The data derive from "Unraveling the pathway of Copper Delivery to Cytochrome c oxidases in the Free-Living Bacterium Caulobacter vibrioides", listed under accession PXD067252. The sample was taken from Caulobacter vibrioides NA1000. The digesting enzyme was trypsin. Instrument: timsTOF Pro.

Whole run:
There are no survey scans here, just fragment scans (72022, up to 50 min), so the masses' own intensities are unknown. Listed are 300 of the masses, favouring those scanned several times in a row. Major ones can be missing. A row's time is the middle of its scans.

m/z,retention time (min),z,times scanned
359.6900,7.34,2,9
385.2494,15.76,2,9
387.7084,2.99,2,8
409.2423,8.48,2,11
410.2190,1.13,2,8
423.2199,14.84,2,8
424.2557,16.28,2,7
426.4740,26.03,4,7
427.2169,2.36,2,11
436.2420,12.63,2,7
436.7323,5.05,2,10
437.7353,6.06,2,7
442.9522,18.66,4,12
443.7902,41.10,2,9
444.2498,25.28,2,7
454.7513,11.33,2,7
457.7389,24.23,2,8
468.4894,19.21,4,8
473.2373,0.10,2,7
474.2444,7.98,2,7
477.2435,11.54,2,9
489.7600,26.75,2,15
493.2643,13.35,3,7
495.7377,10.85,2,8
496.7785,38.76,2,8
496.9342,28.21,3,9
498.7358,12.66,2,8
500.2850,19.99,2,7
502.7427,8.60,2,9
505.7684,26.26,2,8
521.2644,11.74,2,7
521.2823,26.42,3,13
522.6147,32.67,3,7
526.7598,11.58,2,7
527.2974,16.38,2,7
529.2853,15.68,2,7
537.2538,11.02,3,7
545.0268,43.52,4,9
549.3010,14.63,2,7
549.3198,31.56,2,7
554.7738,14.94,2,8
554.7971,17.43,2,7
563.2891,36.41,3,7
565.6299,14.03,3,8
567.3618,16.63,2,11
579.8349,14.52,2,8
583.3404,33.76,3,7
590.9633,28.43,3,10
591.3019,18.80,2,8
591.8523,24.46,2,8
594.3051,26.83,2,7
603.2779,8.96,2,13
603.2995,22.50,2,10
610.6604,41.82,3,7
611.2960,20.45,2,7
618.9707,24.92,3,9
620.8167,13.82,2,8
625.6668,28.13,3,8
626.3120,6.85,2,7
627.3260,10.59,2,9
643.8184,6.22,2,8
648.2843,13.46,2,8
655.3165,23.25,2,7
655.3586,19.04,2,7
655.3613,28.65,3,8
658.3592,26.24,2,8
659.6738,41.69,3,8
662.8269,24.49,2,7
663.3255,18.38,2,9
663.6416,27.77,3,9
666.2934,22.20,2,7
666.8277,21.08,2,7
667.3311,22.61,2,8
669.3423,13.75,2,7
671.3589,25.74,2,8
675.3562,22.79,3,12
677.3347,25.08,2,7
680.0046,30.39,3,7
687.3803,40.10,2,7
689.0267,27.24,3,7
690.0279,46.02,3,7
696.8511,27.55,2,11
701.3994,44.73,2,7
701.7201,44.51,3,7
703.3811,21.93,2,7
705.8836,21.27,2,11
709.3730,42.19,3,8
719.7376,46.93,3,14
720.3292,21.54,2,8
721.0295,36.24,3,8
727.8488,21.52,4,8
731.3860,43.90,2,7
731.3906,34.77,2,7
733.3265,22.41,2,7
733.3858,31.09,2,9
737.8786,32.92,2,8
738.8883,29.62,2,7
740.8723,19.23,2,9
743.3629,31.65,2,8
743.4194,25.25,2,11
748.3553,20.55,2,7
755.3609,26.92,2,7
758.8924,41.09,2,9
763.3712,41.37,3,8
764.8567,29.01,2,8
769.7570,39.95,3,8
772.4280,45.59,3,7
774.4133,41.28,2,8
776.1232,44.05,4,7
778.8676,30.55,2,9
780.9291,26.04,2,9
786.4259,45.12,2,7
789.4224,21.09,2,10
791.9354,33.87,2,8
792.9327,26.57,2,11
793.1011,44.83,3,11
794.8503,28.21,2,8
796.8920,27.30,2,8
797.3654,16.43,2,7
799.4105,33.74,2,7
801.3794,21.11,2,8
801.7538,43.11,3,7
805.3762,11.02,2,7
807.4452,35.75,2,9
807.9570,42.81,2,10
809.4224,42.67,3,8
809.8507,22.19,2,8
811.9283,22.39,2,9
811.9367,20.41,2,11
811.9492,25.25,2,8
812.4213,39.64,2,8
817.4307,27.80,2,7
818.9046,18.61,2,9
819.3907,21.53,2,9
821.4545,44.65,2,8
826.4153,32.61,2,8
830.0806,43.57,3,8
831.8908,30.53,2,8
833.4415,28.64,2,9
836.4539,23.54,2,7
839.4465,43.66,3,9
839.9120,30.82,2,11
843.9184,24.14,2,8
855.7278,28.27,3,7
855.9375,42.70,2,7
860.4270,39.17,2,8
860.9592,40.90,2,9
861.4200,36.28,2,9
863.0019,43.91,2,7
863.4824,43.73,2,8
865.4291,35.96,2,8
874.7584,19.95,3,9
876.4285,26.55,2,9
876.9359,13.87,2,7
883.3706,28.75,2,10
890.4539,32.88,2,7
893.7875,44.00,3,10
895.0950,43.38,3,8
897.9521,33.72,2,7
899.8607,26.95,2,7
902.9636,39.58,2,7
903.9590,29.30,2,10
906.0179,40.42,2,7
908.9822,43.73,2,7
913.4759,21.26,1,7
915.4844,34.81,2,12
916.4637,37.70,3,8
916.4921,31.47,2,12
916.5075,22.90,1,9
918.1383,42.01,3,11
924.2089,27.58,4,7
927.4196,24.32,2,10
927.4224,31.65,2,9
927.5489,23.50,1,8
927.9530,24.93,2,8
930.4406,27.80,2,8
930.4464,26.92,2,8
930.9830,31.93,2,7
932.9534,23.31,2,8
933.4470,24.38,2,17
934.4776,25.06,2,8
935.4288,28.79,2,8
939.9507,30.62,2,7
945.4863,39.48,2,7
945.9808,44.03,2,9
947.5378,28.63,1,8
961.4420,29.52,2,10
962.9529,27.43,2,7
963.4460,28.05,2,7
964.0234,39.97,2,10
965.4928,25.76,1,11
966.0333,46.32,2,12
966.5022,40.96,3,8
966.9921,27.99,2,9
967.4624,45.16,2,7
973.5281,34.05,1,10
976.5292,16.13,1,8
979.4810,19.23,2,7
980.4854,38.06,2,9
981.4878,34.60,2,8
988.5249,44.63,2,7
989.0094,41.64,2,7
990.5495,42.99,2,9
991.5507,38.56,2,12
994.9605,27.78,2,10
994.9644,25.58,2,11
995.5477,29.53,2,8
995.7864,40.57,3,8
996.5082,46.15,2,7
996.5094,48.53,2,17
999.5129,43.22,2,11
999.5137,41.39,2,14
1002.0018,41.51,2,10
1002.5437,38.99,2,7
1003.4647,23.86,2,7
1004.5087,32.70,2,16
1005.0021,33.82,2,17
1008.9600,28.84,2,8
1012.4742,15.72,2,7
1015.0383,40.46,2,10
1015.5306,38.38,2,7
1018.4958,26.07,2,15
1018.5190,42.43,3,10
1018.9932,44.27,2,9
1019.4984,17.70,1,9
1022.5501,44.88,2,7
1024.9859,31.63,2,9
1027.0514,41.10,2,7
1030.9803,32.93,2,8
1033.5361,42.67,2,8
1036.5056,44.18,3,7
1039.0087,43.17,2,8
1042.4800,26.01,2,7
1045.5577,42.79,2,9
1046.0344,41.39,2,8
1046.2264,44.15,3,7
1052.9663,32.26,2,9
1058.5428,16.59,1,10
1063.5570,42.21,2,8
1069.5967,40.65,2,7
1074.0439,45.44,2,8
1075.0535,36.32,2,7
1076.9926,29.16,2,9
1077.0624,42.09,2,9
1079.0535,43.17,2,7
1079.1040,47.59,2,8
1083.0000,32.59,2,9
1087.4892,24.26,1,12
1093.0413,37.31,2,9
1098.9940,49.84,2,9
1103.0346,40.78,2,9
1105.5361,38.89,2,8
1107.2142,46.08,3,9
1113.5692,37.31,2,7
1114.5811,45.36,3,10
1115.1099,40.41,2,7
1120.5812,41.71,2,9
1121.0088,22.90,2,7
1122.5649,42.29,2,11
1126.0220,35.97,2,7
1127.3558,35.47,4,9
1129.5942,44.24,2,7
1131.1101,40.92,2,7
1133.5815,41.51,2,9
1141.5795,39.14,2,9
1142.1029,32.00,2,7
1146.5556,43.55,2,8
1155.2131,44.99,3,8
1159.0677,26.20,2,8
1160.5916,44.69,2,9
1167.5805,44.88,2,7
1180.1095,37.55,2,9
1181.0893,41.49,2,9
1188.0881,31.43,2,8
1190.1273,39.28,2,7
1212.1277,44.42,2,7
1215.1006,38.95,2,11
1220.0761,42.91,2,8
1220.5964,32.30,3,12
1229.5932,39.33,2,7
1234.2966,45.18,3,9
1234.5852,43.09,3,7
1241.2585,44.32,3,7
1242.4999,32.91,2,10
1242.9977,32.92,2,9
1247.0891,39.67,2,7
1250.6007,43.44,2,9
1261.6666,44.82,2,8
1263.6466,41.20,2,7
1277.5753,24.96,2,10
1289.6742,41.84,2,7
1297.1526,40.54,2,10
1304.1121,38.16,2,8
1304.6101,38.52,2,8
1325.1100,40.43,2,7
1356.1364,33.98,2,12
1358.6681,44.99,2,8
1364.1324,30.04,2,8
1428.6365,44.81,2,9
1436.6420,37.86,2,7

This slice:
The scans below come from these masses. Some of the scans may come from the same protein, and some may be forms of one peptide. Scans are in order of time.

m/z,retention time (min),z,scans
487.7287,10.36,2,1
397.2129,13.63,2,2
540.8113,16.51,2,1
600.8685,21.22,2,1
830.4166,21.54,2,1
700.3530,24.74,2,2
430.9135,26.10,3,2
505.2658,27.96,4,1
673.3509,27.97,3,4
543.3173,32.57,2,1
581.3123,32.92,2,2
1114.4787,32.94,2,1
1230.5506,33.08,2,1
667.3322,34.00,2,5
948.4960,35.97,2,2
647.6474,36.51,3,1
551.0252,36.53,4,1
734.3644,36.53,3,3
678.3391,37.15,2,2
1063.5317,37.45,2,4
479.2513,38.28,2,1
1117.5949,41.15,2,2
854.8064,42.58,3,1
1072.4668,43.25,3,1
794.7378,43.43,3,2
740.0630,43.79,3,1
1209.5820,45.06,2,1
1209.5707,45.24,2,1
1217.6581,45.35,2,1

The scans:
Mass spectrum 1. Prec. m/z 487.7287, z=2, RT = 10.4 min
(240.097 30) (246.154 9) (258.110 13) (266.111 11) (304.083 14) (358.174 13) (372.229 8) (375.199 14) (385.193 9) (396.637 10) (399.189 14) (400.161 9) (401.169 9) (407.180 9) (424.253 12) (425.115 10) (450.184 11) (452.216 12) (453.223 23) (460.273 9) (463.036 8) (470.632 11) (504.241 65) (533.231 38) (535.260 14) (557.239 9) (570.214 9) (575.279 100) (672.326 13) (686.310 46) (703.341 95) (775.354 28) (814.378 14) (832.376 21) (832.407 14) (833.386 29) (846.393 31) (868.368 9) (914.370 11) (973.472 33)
Proposed sequence: AAEQAEEAR (0.99)
Peak labels:
246.154,y2
375.199,y3
504.241,y4
575.279,y5
703.341,y6
832.376,y7
452.216,y8++
358.174,y3-NH3
686.310,y6-NH3
814.378,y7-H2O
240.097,int. EQ-H2O
258.110,int. EQ
401.169,int. AEEA

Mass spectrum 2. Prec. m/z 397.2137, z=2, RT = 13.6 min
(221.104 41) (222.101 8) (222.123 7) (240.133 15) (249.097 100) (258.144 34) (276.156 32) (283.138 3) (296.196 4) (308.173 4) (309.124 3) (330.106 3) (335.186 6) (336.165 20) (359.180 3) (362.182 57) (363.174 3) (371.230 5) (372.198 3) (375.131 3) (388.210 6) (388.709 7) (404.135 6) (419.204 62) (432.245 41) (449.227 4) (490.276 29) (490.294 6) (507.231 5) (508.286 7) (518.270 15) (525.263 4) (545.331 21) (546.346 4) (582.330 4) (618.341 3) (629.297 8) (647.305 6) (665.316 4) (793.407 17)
Proposed sequence: [-18.0106]-EHLGVEK (0.60)
Peak labels:
276.156,y2
432.245,y4
545.331,y5
249.097,b2
362.182,b3
419.204,b4
518.270,b5
647.305,b6
258.144,y2-H2O
629.297,b6-H2O
221.104,a2
490.276,a5
388.210,prec-H2O++
308.173,int. HLG

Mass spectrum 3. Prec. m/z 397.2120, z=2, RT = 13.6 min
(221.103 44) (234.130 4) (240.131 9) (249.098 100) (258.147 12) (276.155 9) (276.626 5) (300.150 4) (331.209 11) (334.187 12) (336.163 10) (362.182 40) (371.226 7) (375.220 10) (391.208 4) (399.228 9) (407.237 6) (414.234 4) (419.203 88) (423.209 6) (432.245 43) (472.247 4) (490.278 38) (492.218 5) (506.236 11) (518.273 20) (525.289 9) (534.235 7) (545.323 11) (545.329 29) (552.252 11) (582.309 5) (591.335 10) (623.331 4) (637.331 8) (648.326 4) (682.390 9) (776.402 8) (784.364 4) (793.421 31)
Proposed sequence: [-18.0106]-EHLGVEK (0.90)
Peak labels:
276.155,y2
375.220,y3
432.245,y4
545.329,y5
682.390,y6
249.098,b2
362.182,b3
419.203,b4
518.273,b5
258.147,y2-H2O
414.234,y4-H2O
221.103,a2
334.187,a3
391.208,a4
490.278,a5
793.421,prec
407.237,int. HLGV

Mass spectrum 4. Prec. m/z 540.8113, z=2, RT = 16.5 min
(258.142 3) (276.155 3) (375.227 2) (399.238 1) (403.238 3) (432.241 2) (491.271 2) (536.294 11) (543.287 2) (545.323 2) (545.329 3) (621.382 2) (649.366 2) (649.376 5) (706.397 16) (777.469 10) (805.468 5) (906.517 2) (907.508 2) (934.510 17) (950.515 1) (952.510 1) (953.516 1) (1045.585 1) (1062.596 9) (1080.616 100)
Relative to scan 3, the neutral mass is about 287.20 Da heavier. The peaks in common include scan 3's y2, y3, y4 and y5. Shifted by that mass: scan 3's b2 to 536.294 (b4 here), b3 to 649.376 (b5 here), b4 to 706.397 (b6 here), b5 to 805.468 (b7 here).
Proposed sequence: LREHLGVEK (0.99)
Peak labels:
276.155,y2
375.227,y3
432.241,y4
545.329,y5
399.238,b3
536.294,b4
649.376,b5
706.397,b6
805.468,b7
403.238,b7++
934.510,b8
258.142,y2-H2O
621.382,a5
777.469,a7
906.517,a8
1080.616,prec

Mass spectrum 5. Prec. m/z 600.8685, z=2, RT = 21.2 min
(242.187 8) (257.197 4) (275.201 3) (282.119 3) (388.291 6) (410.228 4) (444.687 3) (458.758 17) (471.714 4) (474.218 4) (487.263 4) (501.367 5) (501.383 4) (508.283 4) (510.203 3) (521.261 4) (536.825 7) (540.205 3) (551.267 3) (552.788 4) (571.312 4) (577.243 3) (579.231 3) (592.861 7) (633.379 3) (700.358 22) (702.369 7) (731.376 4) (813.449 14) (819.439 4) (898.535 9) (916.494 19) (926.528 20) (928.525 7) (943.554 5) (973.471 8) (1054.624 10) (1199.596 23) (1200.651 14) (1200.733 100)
Proposed sequence: VRETVDLIKK (0.90)
Peak labels:
388.291,y3
700.358,b6
813.449,b7
926.528,b8
1054.624,b9
257.197,y2-H2O
928.525,y8-NH3
898.535,a8
1200.733,prec

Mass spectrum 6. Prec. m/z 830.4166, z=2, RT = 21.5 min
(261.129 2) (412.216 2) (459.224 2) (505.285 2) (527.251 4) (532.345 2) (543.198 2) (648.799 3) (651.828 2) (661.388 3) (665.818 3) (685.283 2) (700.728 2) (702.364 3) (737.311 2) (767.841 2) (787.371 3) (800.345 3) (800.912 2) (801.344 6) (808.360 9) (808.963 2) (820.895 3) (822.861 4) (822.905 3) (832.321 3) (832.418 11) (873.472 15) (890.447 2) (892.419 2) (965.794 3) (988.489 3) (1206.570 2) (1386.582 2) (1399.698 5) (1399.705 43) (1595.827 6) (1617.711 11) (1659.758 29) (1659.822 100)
Proposed sequence: IM[+15.9949]PTGGVDPDEASVKK (0.90)
Peak labels:
532.345,y5
661.388,y6
873.472,y8
988.489,y9
651.828,y13++
1399.705,y14
261.129,b2
459.224,b4
787.371,b8
1659.822,prec
412.216,int. PTGGV

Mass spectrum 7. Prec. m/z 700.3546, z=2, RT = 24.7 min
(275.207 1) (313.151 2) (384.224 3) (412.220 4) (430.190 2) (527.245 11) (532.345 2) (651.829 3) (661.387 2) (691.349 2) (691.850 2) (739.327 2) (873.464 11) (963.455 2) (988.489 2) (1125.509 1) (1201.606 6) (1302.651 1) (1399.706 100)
Compared with scan 6, this peptide measures about 260.12 Da lighter. Shared peaks include scan 6's y5, y6, y8, y9 and y13++. Moved by the same mass: scan 6's b8 to 527.245 (b6 here).
Proposed sequence: PTGGVDPDEASVKK (0.99)
Peak labels:
275.207,y2
532.345,y5
661.387,y6
873.464,y8
988.489,y9
1201.606,y12
1302.651,y13
651.829,y13++
313.151,b4
412.220,b5
527.245,b6
739.327,b8
1125.509,b12
384.224,a5
691.349,prec-H2O++
691.850,prec-NH3++
1399.706,prec

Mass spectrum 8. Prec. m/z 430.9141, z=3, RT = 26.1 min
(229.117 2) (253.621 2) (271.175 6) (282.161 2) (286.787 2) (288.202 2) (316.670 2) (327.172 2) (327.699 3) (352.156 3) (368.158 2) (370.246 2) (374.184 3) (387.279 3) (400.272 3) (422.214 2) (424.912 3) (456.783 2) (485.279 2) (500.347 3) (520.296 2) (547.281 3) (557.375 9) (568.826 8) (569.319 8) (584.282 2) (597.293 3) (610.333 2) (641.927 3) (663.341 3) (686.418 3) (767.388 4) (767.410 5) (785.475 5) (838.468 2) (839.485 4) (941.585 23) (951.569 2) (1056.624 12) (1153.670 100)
Proposed sequence: HPDRVEGLVLR (0.99)
Peak labels:
288.202,y2
387.279,y3
500.347,y4
557.375,y5
686.418,y6
785.475,y7
941.585,y8
1056.624,y9
1153.670,y10
271.175,y2-NH3
370.246,y3-NH3
520.296,y9-NH3++
568.826,y10-NH3++
424.912,prec-H2O+++
229.117,int. VE
597.293,int. PDRVE

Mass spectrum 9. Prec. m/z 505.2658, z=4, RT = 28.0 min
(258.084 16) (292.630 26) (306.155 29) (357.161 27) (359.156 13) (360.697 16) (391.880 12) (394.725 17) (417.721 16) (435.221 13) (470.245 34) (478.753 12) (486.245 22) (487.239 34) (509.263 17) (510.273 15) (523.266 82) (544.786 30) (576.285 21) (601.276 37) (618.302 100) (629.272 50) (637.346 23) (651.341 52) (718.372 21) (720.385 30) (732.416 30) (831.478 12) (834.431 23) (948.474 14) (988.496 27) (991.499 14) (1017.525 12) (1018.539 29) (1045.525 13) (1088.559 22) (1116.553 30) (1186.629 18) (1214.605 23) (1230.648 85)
Proposed sequence: GKPC[+57.0215]VILHGGPGGAVNPTMR (0.90)
Peak labels:
306.155,y2
618.302,y5
510.273,b10++
391.880,b12+++
1230.648,b13
651.341,b14++
486.245,y4-H2O
487.239,y4-NH3
601.276,y5-NH3
637.346,b6-H2O
357.161,int. PC[+57.0215]V
470.245,int. PC[+57.0215]VI
720.385,int. PC[+57.0215]VILH

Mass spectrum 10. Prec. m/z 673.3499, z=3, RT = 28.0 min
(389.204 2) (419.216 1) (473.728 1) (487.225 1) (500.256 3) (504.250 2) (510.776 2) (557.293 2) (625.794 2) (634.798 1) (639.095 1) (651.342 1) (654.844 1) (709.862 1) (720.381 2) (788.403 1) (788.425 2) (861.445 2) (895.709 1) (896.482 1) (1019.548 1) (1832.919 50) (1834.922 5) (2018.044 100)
Proposed sequence: GKPC[+57.0215]VILHGGPGGAVNPTMR (0.90)
Peak labels:
788.403,y7
500.256,y10++
788.425,y16++
1832.919,y18
1019.548,b10
651.342,b14++
487.225,y4-NH3
2018.044,prec
720.381,int. PC[+57.0215]VILH

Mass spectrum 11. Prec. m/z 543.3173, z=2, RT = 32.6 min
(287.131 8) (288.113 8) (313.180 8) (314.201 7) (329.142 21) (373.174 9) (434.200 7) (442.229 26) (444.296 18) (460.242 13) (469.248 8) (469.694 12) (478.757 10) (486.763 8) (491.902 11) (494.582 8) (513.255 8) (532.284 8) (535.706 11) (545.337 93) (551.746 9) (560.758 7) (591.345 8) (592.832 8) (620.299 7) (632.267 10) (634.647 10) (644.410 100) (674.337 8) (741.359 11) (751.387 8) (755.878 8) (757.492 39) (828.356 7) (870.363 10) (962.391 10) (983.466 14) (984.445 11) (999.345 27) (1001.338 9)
Proposed sequence: AGAEIVTVAVR (0.85)
Peak labels:
444.296,y4
545.337,y5
644.410,y6
757.492,y7
329.142,b4
442.229,b5
314.201,y6-NH3++

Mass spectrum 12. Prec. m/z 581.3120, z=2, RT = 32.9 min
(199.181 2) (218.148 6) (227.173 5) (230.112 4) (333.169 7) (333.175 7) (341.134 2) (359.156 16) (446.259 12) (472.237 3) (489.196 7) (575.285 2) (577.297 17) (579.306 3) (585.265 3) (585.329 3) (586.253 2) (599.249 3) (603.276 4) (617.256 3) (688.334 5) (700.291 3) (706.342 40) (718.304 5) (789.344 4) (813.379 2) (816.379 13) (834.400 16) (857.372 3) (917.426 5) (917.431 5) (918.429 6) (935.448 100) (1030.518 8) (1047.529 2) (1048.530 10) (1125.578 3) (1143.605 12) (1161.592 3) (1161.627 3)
Proposed sequence: LITQEMLDAK (0.99)
Peak labels:
218.148,y2
333.175,y3
446.259,y4
577.297,y5
706.342,y6
834.400,y7
935.448,y8
1048.530,y9
227.173,b2
585.329,b5
688.334,y6-H2O
917.431,y8-H2O
918.429,y8-NH3
1030.518,y9-H2O
199.181,a2
230.112,int. TQ
359.156,int. TQE
472.237,int. ITQE
489.196,int. EMLD

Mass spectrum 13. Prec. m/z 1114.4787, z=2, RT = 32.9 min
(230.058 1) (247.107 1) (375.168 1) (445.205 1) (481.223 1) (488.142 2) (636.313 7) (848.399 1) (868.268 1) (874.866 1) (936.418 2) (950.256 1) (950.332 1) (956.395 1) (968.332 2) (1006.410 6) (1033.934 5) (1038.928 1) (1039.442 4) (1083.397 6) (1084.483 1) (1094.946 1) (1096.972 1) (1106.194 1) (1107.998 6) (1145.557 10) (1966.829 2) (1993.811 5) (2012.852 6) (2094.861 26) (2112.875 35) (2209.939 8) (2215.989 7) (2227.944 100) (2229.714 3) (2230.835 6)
Proposed sequence: SQTYRPDSPLPDC[+57.0215]DDYTTP (0.99)
Peak labels:
481.223,y4
1083.397,y9
874.866,y15++
956.395,y16++
2012.852,y17
636.313,b5
848.399,b7
1145.557,b10
1006.410,b17++
2112.875,b18
968.332,y8-H2O
1993.811,b17-H2O
2094.861,b18-H2O
2227.944,prec
488.142,int. PDC[+57.0215]D

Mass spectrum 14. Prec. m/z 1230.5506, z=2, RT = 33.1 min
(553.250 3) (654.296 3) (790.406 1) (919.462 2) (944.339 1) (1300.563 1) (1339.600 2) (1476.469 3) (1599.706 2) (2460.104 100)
Proposed sequence: MNAHVTPDSVTADSDETWTVAGR (0.60)
Peak labels:
790.406,y7
919.462,y8
553.250,b5
654.296,b6
1339.600,b13

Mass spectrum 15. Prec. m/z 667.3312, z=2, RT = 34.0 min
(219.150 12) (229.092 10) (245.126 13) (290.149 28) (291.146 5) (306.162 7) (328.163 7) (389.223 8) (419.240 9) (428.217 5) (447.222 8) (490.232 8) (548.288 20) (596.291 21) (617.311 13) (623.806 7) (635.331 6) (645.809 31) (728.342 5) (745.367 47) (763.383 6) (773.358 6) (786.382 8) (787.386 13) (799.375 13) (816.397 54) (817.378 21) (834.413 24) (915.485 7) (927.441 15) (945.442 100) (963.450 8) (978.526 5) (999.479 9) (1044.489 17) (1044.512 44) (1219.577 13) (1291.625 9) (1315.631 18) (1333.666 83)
Proposed sequence: unidentified

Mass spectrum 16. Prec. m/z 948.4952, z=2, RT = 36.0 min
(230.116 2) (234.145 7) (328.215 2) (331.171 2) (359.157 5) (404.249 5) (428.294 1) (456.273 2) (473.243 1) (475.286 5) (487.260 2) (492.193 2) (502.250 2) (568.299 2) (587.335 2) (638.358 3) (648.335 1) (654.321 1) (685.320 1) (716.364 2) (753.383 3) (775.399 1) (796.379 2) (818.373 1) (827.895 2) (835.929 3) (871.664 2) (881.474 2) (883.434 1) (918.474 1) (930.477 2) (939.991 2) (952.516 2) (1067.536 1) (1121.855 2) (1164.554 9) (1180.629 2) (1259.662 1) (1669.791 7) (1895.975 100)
Against scan 12, this peptide measures about 734.37 Da heavier. Shifted by that mass: that scan's y2 to 952.516 (y9 here), y3 to 1067.536 (y10 here), y4 to 1180.629 (y11 here), y8 to 1669.791 (y15 here).
Proposed sequence: LITQEMLDAKDYAGISK (0.99)
Peak labels:
234.145,y2
404.249,y4
475.286,y5
638.358,y6
753.383,y7
881.474,y8
952.516,y9
1067.536,y10
1180.629,y11
1669.791,y15
456.273,b4
716.364,b6
883.434,y16-NH3++
568.299,b5-NH3
939.991,prec-NH3++
1895.975,prec
359.157,int. TQE

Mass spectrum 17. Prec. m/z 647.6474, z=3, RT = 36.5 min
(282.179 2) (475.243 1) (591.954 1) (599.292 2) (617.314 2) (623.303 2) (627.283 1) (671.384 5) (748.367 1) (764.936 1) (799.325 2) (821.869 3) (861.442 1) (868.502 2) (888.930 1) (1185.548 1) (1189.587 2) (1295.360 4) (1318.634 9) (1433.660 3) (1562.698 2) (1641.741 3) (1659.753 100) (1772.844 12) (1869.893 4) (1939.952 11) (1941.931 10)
Proposed sequence: APIPEDERGDLMAAYHR (0.99)
Peak labels:
475.243,y3
617.314,y5
748.367,y6
861.442,y7
1189.587,y10
1318.634,y11
1433.660,y12
1562.698,y13
1659.753,y14
1772.844,y15
1869.893,y16
282.179,b3
623.303,b6
1641.741,y14-H2O
821.869,y14-NH3++

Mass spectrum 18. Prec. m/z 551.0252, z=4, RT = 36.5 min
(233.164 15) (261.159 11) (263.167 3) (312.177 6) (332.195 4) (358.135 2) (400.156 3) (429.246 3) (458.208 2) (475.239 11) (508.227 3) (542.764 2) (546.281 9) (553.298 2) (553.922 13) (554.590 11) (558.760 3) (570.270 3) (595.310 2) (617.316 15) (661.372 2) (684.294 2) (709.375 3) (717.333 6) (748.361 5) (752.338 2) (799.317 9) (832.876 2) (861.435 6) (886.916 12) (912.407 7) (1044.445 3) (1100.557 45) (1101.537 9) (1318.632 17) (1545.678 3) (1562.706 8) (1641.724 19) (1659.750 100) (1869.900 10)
Compared with scan 17, this peptide measures about 260.15 Da heavier. Recurring here: that scan's y3, y5, y6, y7, y11, y13, y14 and y16.
Proposed sequence: FLAPIPEDERGDLMAAYHR (0.99)
Peak labels:
312.177,y2
475.239,y3
546.281,y4
617.316,y5
748.361,y6
861.435,y7
595.310,y10++
1318.632,y11
717.333,y12++
1562.706,y13
1659.750,y14
553.922,y14+++
886.916,y15++
1869.900,y16
261.159,b2
332.195,b3
429.246,b4
458.208,y3-NH3
1545.678,y13-NH3
1641.724,y14-H2O
233.164,a2
684.294,int. PEDERG

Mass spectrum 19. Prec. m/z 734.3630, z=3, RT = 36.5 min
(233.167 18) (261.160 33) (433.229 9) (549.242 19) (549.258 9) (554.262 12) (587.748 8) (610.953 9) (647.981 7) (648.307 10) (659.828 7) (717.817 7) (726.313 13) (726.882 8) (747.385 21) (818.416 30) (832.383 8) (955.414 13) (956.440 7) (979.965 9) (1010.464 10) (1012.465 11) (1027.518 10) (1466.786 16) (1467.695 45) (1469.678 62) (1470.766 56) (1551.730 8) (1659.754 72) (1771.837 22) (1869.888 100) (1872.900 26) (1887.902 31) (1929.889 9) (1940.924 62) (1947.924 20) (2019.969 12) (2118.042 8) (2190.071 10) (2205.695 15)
Same neutral mass as scan 18, at another charge and at about the same time. Recurring here: scan 18's b2, y14 and y16.
Proposed sequence: FLAPIPEDERGDLMAAYHR (0.90)
Peak labels:
1659.754,y14
1869.888,y16
1940.924,y17
1027.518,y18++
261.160,b2
1872.900,b17-NH3
233.167,a2

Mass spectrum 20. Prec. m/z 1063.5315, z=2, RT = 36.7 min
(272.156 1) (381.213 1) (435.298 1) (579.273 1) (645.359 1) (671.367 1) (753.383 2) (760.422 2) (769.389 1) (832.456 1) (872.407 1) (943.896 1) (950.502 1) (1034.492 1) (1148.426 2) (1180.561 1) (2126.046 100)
Proposed sequence: VATLFIDADAC[+57.0215]PVKDEAYK (0.90)
Peak labels:
381.213,y3
753.383,y6
1180.561,y10
272.156,b3
760.422,b7
2126.046,prec

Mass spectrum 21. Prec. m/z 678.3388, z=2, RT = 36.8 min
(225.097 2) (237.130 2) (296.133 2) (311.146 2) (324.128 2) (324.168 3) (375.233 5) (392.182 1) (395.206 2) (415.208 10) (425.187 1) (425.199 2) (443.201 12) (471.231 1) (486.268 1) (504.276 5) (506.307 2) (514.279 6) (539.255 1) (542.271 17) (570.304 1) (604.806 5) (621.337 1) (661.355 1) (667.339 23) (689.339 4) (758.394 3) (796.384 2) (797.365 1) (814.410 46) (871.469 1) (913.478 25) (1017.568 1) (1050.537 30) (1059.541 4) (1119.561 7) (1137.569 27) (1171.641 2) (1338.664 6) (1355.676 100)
Proposed sequence: FASHVFYEVTR (0.99)
Peak labels:
375.233,y3
504.276,y4
667.339,y5
814.410,y6
913.478,y7
1050.537,y8
1137.569,y9
604.806,y10++
443.201,b4
542.271,b5
689.339,b6
486.268,y4-H2O
1119.561,y9-H2O
415.208,a4
514.279,a5
1355.676,prec
225.097,int. SH
296.133,int. ASH
324.168,int. SHV
392.182,int. YEV
395.206,int. ASHV
471.231,int. SHVF

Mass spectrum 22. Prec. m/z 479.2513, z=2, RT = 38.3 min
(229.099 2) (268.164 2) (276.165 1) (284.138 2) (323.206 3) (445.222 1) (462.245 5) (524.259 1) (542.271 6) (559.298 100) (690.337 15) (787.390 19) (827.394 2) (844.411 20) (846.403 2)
Proposed sequence: LGPMPWTR (0.99)
Peak labels:
276.165,y2
462.245,y3
559.298,y4
690.337,y5
787.390,y6
844.411,y7
268.164,b3
445.222,y3-NH3
542.271,y4-NH3
229.099,int. PM
284.138,int. PW

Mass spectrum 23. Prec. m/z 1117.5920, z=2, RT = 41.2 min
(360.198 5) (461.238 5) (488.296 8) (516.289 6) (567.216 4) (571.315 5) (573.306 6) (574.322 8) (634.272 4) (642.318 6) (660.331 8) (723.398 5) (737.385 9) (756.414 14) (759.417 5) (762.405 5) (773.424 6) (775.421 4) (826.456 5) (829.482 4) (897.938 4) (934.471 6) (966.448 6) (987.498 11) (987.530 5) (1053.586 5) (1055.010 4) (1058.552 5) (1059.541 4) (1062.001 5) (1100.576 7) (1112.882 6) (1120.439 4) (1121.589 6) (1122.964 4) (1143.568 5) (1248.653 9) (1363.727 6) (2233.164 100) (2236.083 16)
Proposed sequence: VIM[+15.9949]GVGSIVDAPTAGIYIAN[+0.9840]GAK (0.80)
Peak labels:
461.238,y5
574.322,y6
737.385,y7
360.198,b3
516.289,b5
573.306,b6
660.331,b7
773.424,b8
987.530,b10
1058.552,b11
1059.541,y22-NH3++
642.318,b7-H2O

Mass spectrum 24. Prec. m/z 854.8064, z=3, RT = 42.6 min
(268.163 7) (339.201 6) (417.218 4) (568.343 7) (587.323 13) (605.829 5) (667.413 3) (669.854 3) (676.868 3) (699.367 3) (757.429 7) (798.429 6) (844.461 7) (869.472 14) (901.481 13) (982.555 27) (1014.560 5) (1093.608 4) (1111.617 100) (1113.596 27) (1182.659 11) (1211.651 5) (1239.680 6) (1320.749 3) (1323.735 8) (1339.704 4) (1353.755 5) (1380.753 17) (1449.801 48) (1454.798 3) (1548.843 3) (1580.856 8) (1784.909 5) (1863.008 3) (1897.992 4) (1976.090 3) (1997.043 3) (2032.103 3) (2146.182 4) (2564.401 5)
Proposed sequence: KLEEAGAVAIMPLGAPIGSGLGIQNR (0.99)
Peak labels:
417.218,y3
587.323,y5
757.429,y7
844.461,y8
901.481,y9
1014.560,y10
1111.617,y11
1182.659,y12
1239.680,y13
1449.801,y15
1580.856,y16
699.367,b7
798.429,b8
869.472,b9
982.555,b10
1113.596,b11
605.829,b12++
1323.735,b13
1380.753,b14
1548.843,b16
1863.008,b20
1976.090,b21
2146.182,b23
1093.608,y11-H2O
268.163,int. PLG
339.201,int. PLGA
Probably co-isolated: GQIDQIRPGPVVTMYELVPAPGVK (3+, m/z 855.47): y6 568.343, y7 667.413, b17 1897.992, b18 1997.043

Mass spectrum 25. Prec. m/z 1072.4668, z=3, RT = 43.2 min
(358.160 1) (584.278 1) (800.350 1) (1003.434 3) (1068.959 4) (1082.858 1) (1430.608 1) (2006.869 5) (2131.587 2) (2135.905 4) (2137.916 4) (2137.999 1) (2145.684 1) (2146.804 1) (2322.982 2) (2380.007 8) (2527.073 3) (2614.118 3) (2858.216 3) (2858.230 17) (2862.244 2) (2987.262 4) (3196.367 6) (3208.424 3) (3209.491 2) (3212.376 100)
Proposed sequence: EVEPFSFGWMPTSGPHEIYYEEC[+57.0215]GNPR (0.90)
Peak labels:
1003.434,y17++
1068.959,y18++
2322.982,y19
2380.007,y20
2527.073,y21
2614.118,y22
2858.230,y24
2987.262,y25
358.160,b3

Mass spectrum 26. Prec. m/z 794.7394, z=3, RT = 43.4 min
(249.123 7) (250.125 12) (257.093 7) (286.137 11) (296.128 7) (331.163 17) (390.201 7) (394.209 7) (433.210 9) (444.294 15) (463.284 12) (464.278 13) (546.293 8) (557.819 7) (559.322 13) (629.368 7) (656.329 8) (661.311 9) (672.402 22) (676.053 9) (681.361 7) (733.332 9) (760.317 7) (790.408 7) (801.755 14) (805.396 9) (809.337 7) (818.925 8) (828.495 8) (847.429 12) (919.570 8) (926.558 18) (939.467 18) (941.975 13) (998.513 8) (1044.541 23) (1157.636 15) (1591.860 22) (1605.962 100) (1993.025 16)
Proposed sequence: FEIIWDAGHASTEPGVIDGLVR (0.90)
Peak labels:
444.294,y4
559.322,y5
672.402,y6
828.495,y8
463.284,y9++
847.429,y17++
1993.025,y19
390.201,b3
1044.541,y20-H2O++
249.123,a2

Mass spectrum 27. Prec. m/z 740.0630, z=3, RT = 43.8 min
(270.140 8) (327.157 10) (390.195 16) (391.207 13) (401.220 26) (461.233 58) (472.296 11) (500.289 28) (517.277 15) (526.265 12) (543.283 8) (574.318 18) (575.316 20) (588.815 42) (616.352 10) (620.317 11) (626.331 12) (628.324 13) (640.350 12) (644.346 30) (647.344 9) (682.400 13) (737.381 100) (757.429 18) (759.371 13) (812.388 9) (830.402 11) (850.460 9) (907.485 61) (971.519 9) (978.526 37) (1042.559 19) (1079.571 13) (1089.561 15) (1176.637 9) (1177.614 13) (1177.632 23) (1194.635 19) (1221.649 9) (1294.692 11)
Proposed sequence: VIMGVGSIVDAPTAGIYIAN[+0.9840]GAK (0.95)
Peak labels:
390.195,y4
461.233,y5
574.318,y6
737.381,y7
850.460,y8
907.485,y9
978.526,y10
1079.571,y11
1176.637,y12
588.815,y12++
401.220,b4
500.289,b5
644.346,b7
757.429,b8
971.519,b10
1042.559,b11
626.331,b7-H2O
472.296,a5

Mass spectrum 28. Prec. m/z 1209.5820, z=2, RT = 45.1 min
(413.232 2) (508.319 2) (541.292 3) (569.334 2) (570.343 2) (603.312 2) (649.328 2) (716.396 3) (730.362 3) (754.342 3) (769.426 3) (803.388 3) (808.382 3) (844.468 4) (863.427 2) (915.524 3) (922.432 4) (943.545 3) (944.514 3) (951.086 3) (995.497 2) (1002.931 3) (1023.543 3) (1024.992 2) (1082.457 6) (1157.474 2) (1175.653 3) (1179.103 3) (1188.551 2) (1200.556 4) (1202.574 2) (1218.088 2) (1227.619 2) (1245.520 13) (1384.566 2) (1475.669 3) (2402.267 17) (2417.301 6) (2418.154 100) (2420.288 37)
Proposed sequence: LLVADGFQVMVYC[+57.0215]SDDPVYAR (0.90)
Peak labels:
922.432,y8
1082.457,y9
1245.520,y10
569.334,b6
716.396,b7
844.468,b8
1002.931,y17-NH3++
1200.556,prec-H2O++
2418.154,prec

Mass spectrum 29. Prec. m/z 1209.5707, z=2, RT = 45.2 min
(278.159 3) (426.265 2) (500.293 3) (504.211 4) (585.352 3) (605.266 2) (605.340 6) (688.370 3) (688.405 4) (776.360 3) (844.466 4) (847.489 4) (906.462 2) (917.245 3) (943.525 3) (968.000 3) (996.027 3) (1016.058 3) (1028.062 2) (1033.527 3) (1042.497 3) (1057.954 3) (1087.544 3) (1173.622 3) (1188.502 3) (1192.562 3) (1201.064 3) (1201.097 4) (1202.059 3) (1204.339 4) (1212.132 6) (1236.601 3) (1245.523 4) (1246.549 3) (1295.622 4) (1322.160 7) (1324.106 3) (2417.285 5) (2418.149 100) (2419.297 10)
Proposed sequence: LLVADGFQVMVYC[+57.0215]SDDPVYAR (0.60)
Peak labels:
605.340,y5
1245.523,y10
844.466,b8
943.525,b9
1173.622,b11
1201.064,prec-NH3++
2418.149,prec

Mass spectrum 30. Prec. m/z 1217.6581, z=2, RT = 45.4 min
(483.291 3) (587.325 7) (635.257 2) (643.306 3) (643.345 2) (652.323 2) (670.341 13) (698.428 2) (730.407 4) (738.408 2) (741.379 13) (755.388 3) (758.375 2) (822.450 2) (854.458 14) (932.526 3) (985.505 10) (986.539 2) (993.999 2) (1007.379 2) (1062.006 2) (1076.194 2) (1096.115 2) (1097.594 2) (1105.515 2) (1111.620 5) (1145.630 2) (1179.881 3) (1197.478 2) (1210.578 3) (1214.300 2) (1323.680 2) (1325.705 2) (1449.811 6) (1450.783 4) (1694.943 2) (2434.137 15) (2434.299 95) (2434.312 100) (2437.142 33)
Compared with scan 24, this peptide measures about 128.10 Da lighter. Recurring here: scan 24's y5, y11 and y15. Moved by the same mass: that scan's b8 to 670.341 (b7 here), b9 to 741.379 (b8 here), b10 to 854.458 (b9 here), b11 to 985.505 (b10 here).
Proposed sequence: LEEAGAVAIMPLGAPIGSGLGIQNR (0.90)
Peak labels:
587.325,y5
1111.620,y11
1449.811,y15
932.526,y19++
670.341,b7
741.379,b8
854.458,b9
985.505,b10
1323.680,b14
652.323,b7-H2O
2434.312,prec

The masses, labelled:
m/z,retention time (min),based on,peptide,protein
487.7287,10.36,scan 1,AAEQAEEAR,Methyl-accepting chemotaxis protein (A0A0H3C800)
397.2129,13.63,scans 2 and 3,[-18.0106]-EHLGVEK,Proline iminopeptidase (A0A0H3C7R9)
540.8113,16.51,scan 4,LREHLGVEK,Proline iminopeptidase (A0A0H3C7R9)
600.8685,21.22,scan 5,VRETVDLIKK,4-hydroxy-2-oxoglutarate aldolase/2-dehydro-3-deoxyphosphogluconate aldolase (A0A0H3C6Y5)
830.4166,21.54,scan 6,IM[+15.9949]PTGGVDPDEASVKK,4-hydroxy-2-oxoglutarate aldolase/2-dehydro-3-deoxyphosphogluconate aldolase (A0A0H3C6Y5)
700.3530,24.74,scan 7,PTGGVDPDEASVKK,4-hydroxy-2-oxoglutarate aldolase/2-dehydro-3-deoxyphosphogluconate aldolase (A0A0H3C6Y5)
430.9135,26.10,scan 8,HPDRVEGLVLR,Proline iminopeptidase (A0A0H3C7R9)
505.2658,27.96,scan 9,GKPC[+57.0215]VILHGGPGGAVNPTMR,Proline iminopeptidase (A0A0H3C7R9)
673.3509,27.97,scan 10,GKPC[+57.0215]VILHGGPGGAVNPTMR,Proline iminopeptidase (A0A0H3C7R9)
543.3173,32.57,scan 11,AGAEIVTVAVR,thiG
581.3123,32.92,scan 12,LITQEMLDAK,4-hydroxy-2-oxoglutarate aldolase/2-dehydro-3-deoxyphosphogluconate aldolase (A0A0H3C6Y5)
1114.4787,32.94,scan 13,SQTYRPDSPLPDC[+57.0215]DDYTTP,Uncharacterized protein (A0A0H3C5W3)
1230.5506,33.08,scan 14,MNAHVTPDSVTADSDETWTVAGR (uncertain),"thiG, if the peptide is right"
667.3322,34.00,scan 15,no label,-
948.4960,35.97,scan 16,LITQEMLDAKDYAGISK,4-hydroxy-2-oxoglutarate aldolase/2-dehydro-3-deoxyphosphogluconate aldolase (A0A0H3C6Y5)
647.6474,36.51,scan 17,APIPEDERGDLMAAYHR,Proline iminopeptidase (A0A0H3C7R9)
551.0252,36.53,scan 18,FLAPIPEDERGDLMAAYHR,Proline iminopeptidase (A0A0H3C7R9)
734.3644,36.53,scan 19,FLAPIPEDERGDLMAAYHR,Proline iminopeptidase (A0A0H3C7R9)
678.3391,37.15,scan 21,FASHVFYEVTR,4-hydroxy-2-oxoglutarate aldolase/2-dehydro-3-deoxyphosphogluconate aldolase (A0A0H3C6Y5)
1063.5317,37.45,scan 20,VATLFIDADAC[+57.0215]PVKDEAYK,CCNA_01273
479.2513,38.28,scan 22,LGPMPWTR,4-hydroxy-2-oxoglutarate aldolase/2-dehydro-3-deoxyphosphogluconate aldolase (A0A0H3C6Y5)
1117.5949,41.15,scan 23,VIM[+15.9949]GVGSIVDAPTAGIYIAN[+0.9840]GAK (uncertain),"4-hydroxy-2-oxoglutarate aldolase/2-dehydro-3-deoxyphosphogluconate aldolase (A0A0H3C6Y5), if the peptide is right"
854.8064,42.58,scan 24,KLEEAGAVAIMPLGAPIGSGLGIQNR,thiG
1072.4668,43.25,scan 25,EVEPFSFGWMPTSGPHEIYYEEC[+57.0215]GNPR,Proline iminopeptidase (A0A0H3C7R9)
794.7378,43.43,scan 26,FEIIWDAGHASTEPGVIDGLVR,Proline iminopeptidase (A0A0H3C7R9)
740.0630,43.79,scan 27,VIMGVGSIVDAPTAGIYIAN[+0.9840]GAK,4-hydroxy-2-oxoglutarate aldolase/2-dehydro-3-deoxyphosphogluconate aldolase (A0A0H3C6Y5)
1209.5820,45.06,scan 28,LLVADGFQVMVYC[+57.0215]SDDPVYAR,thiG
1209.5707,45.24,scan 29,LLVADGFQVMVYC[+57.0215]SDDPVYAR (uncertain),"thiG, if the peptide is right"
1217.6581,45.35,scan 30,LEEAGAVAIMPLGAPIGSGLGIQNR,thiG

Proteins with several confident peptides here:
- Scans 3, 4, 8, 9, 10, 17, 18, 19, 25 and 26: 8 peptides of Proline iminopeptidase (CCNA_01285, A0A0H3C7R9). These scans cover residues 21-67, 109-117, 137-147, 176-194 and 300-321 of its 329 residues. Scan 2 may belong here too.
- Scans 5, 6, 7, 12, 16, 21, 22 and 27: 8 peptides of 4-hydroxy-2-oxoglutarate aldolase/2-dehydro-3-deoxyphosphogluconate aldolase (CCNA_01562, A0A0H3C6Y5). These scans cover residues 52-62, 71-93, 154-177, 192-208 and 210-219 of its 224 residues. Scan 23 may belong here too.
- Scans 11, 24, 28 and 30: 4 peptides of Thiazole synthase (thiG, B8GWN0). These scans cover residues 49-59 and 135-181 of its 269 residues. Scans 14 and 29 may belong here too.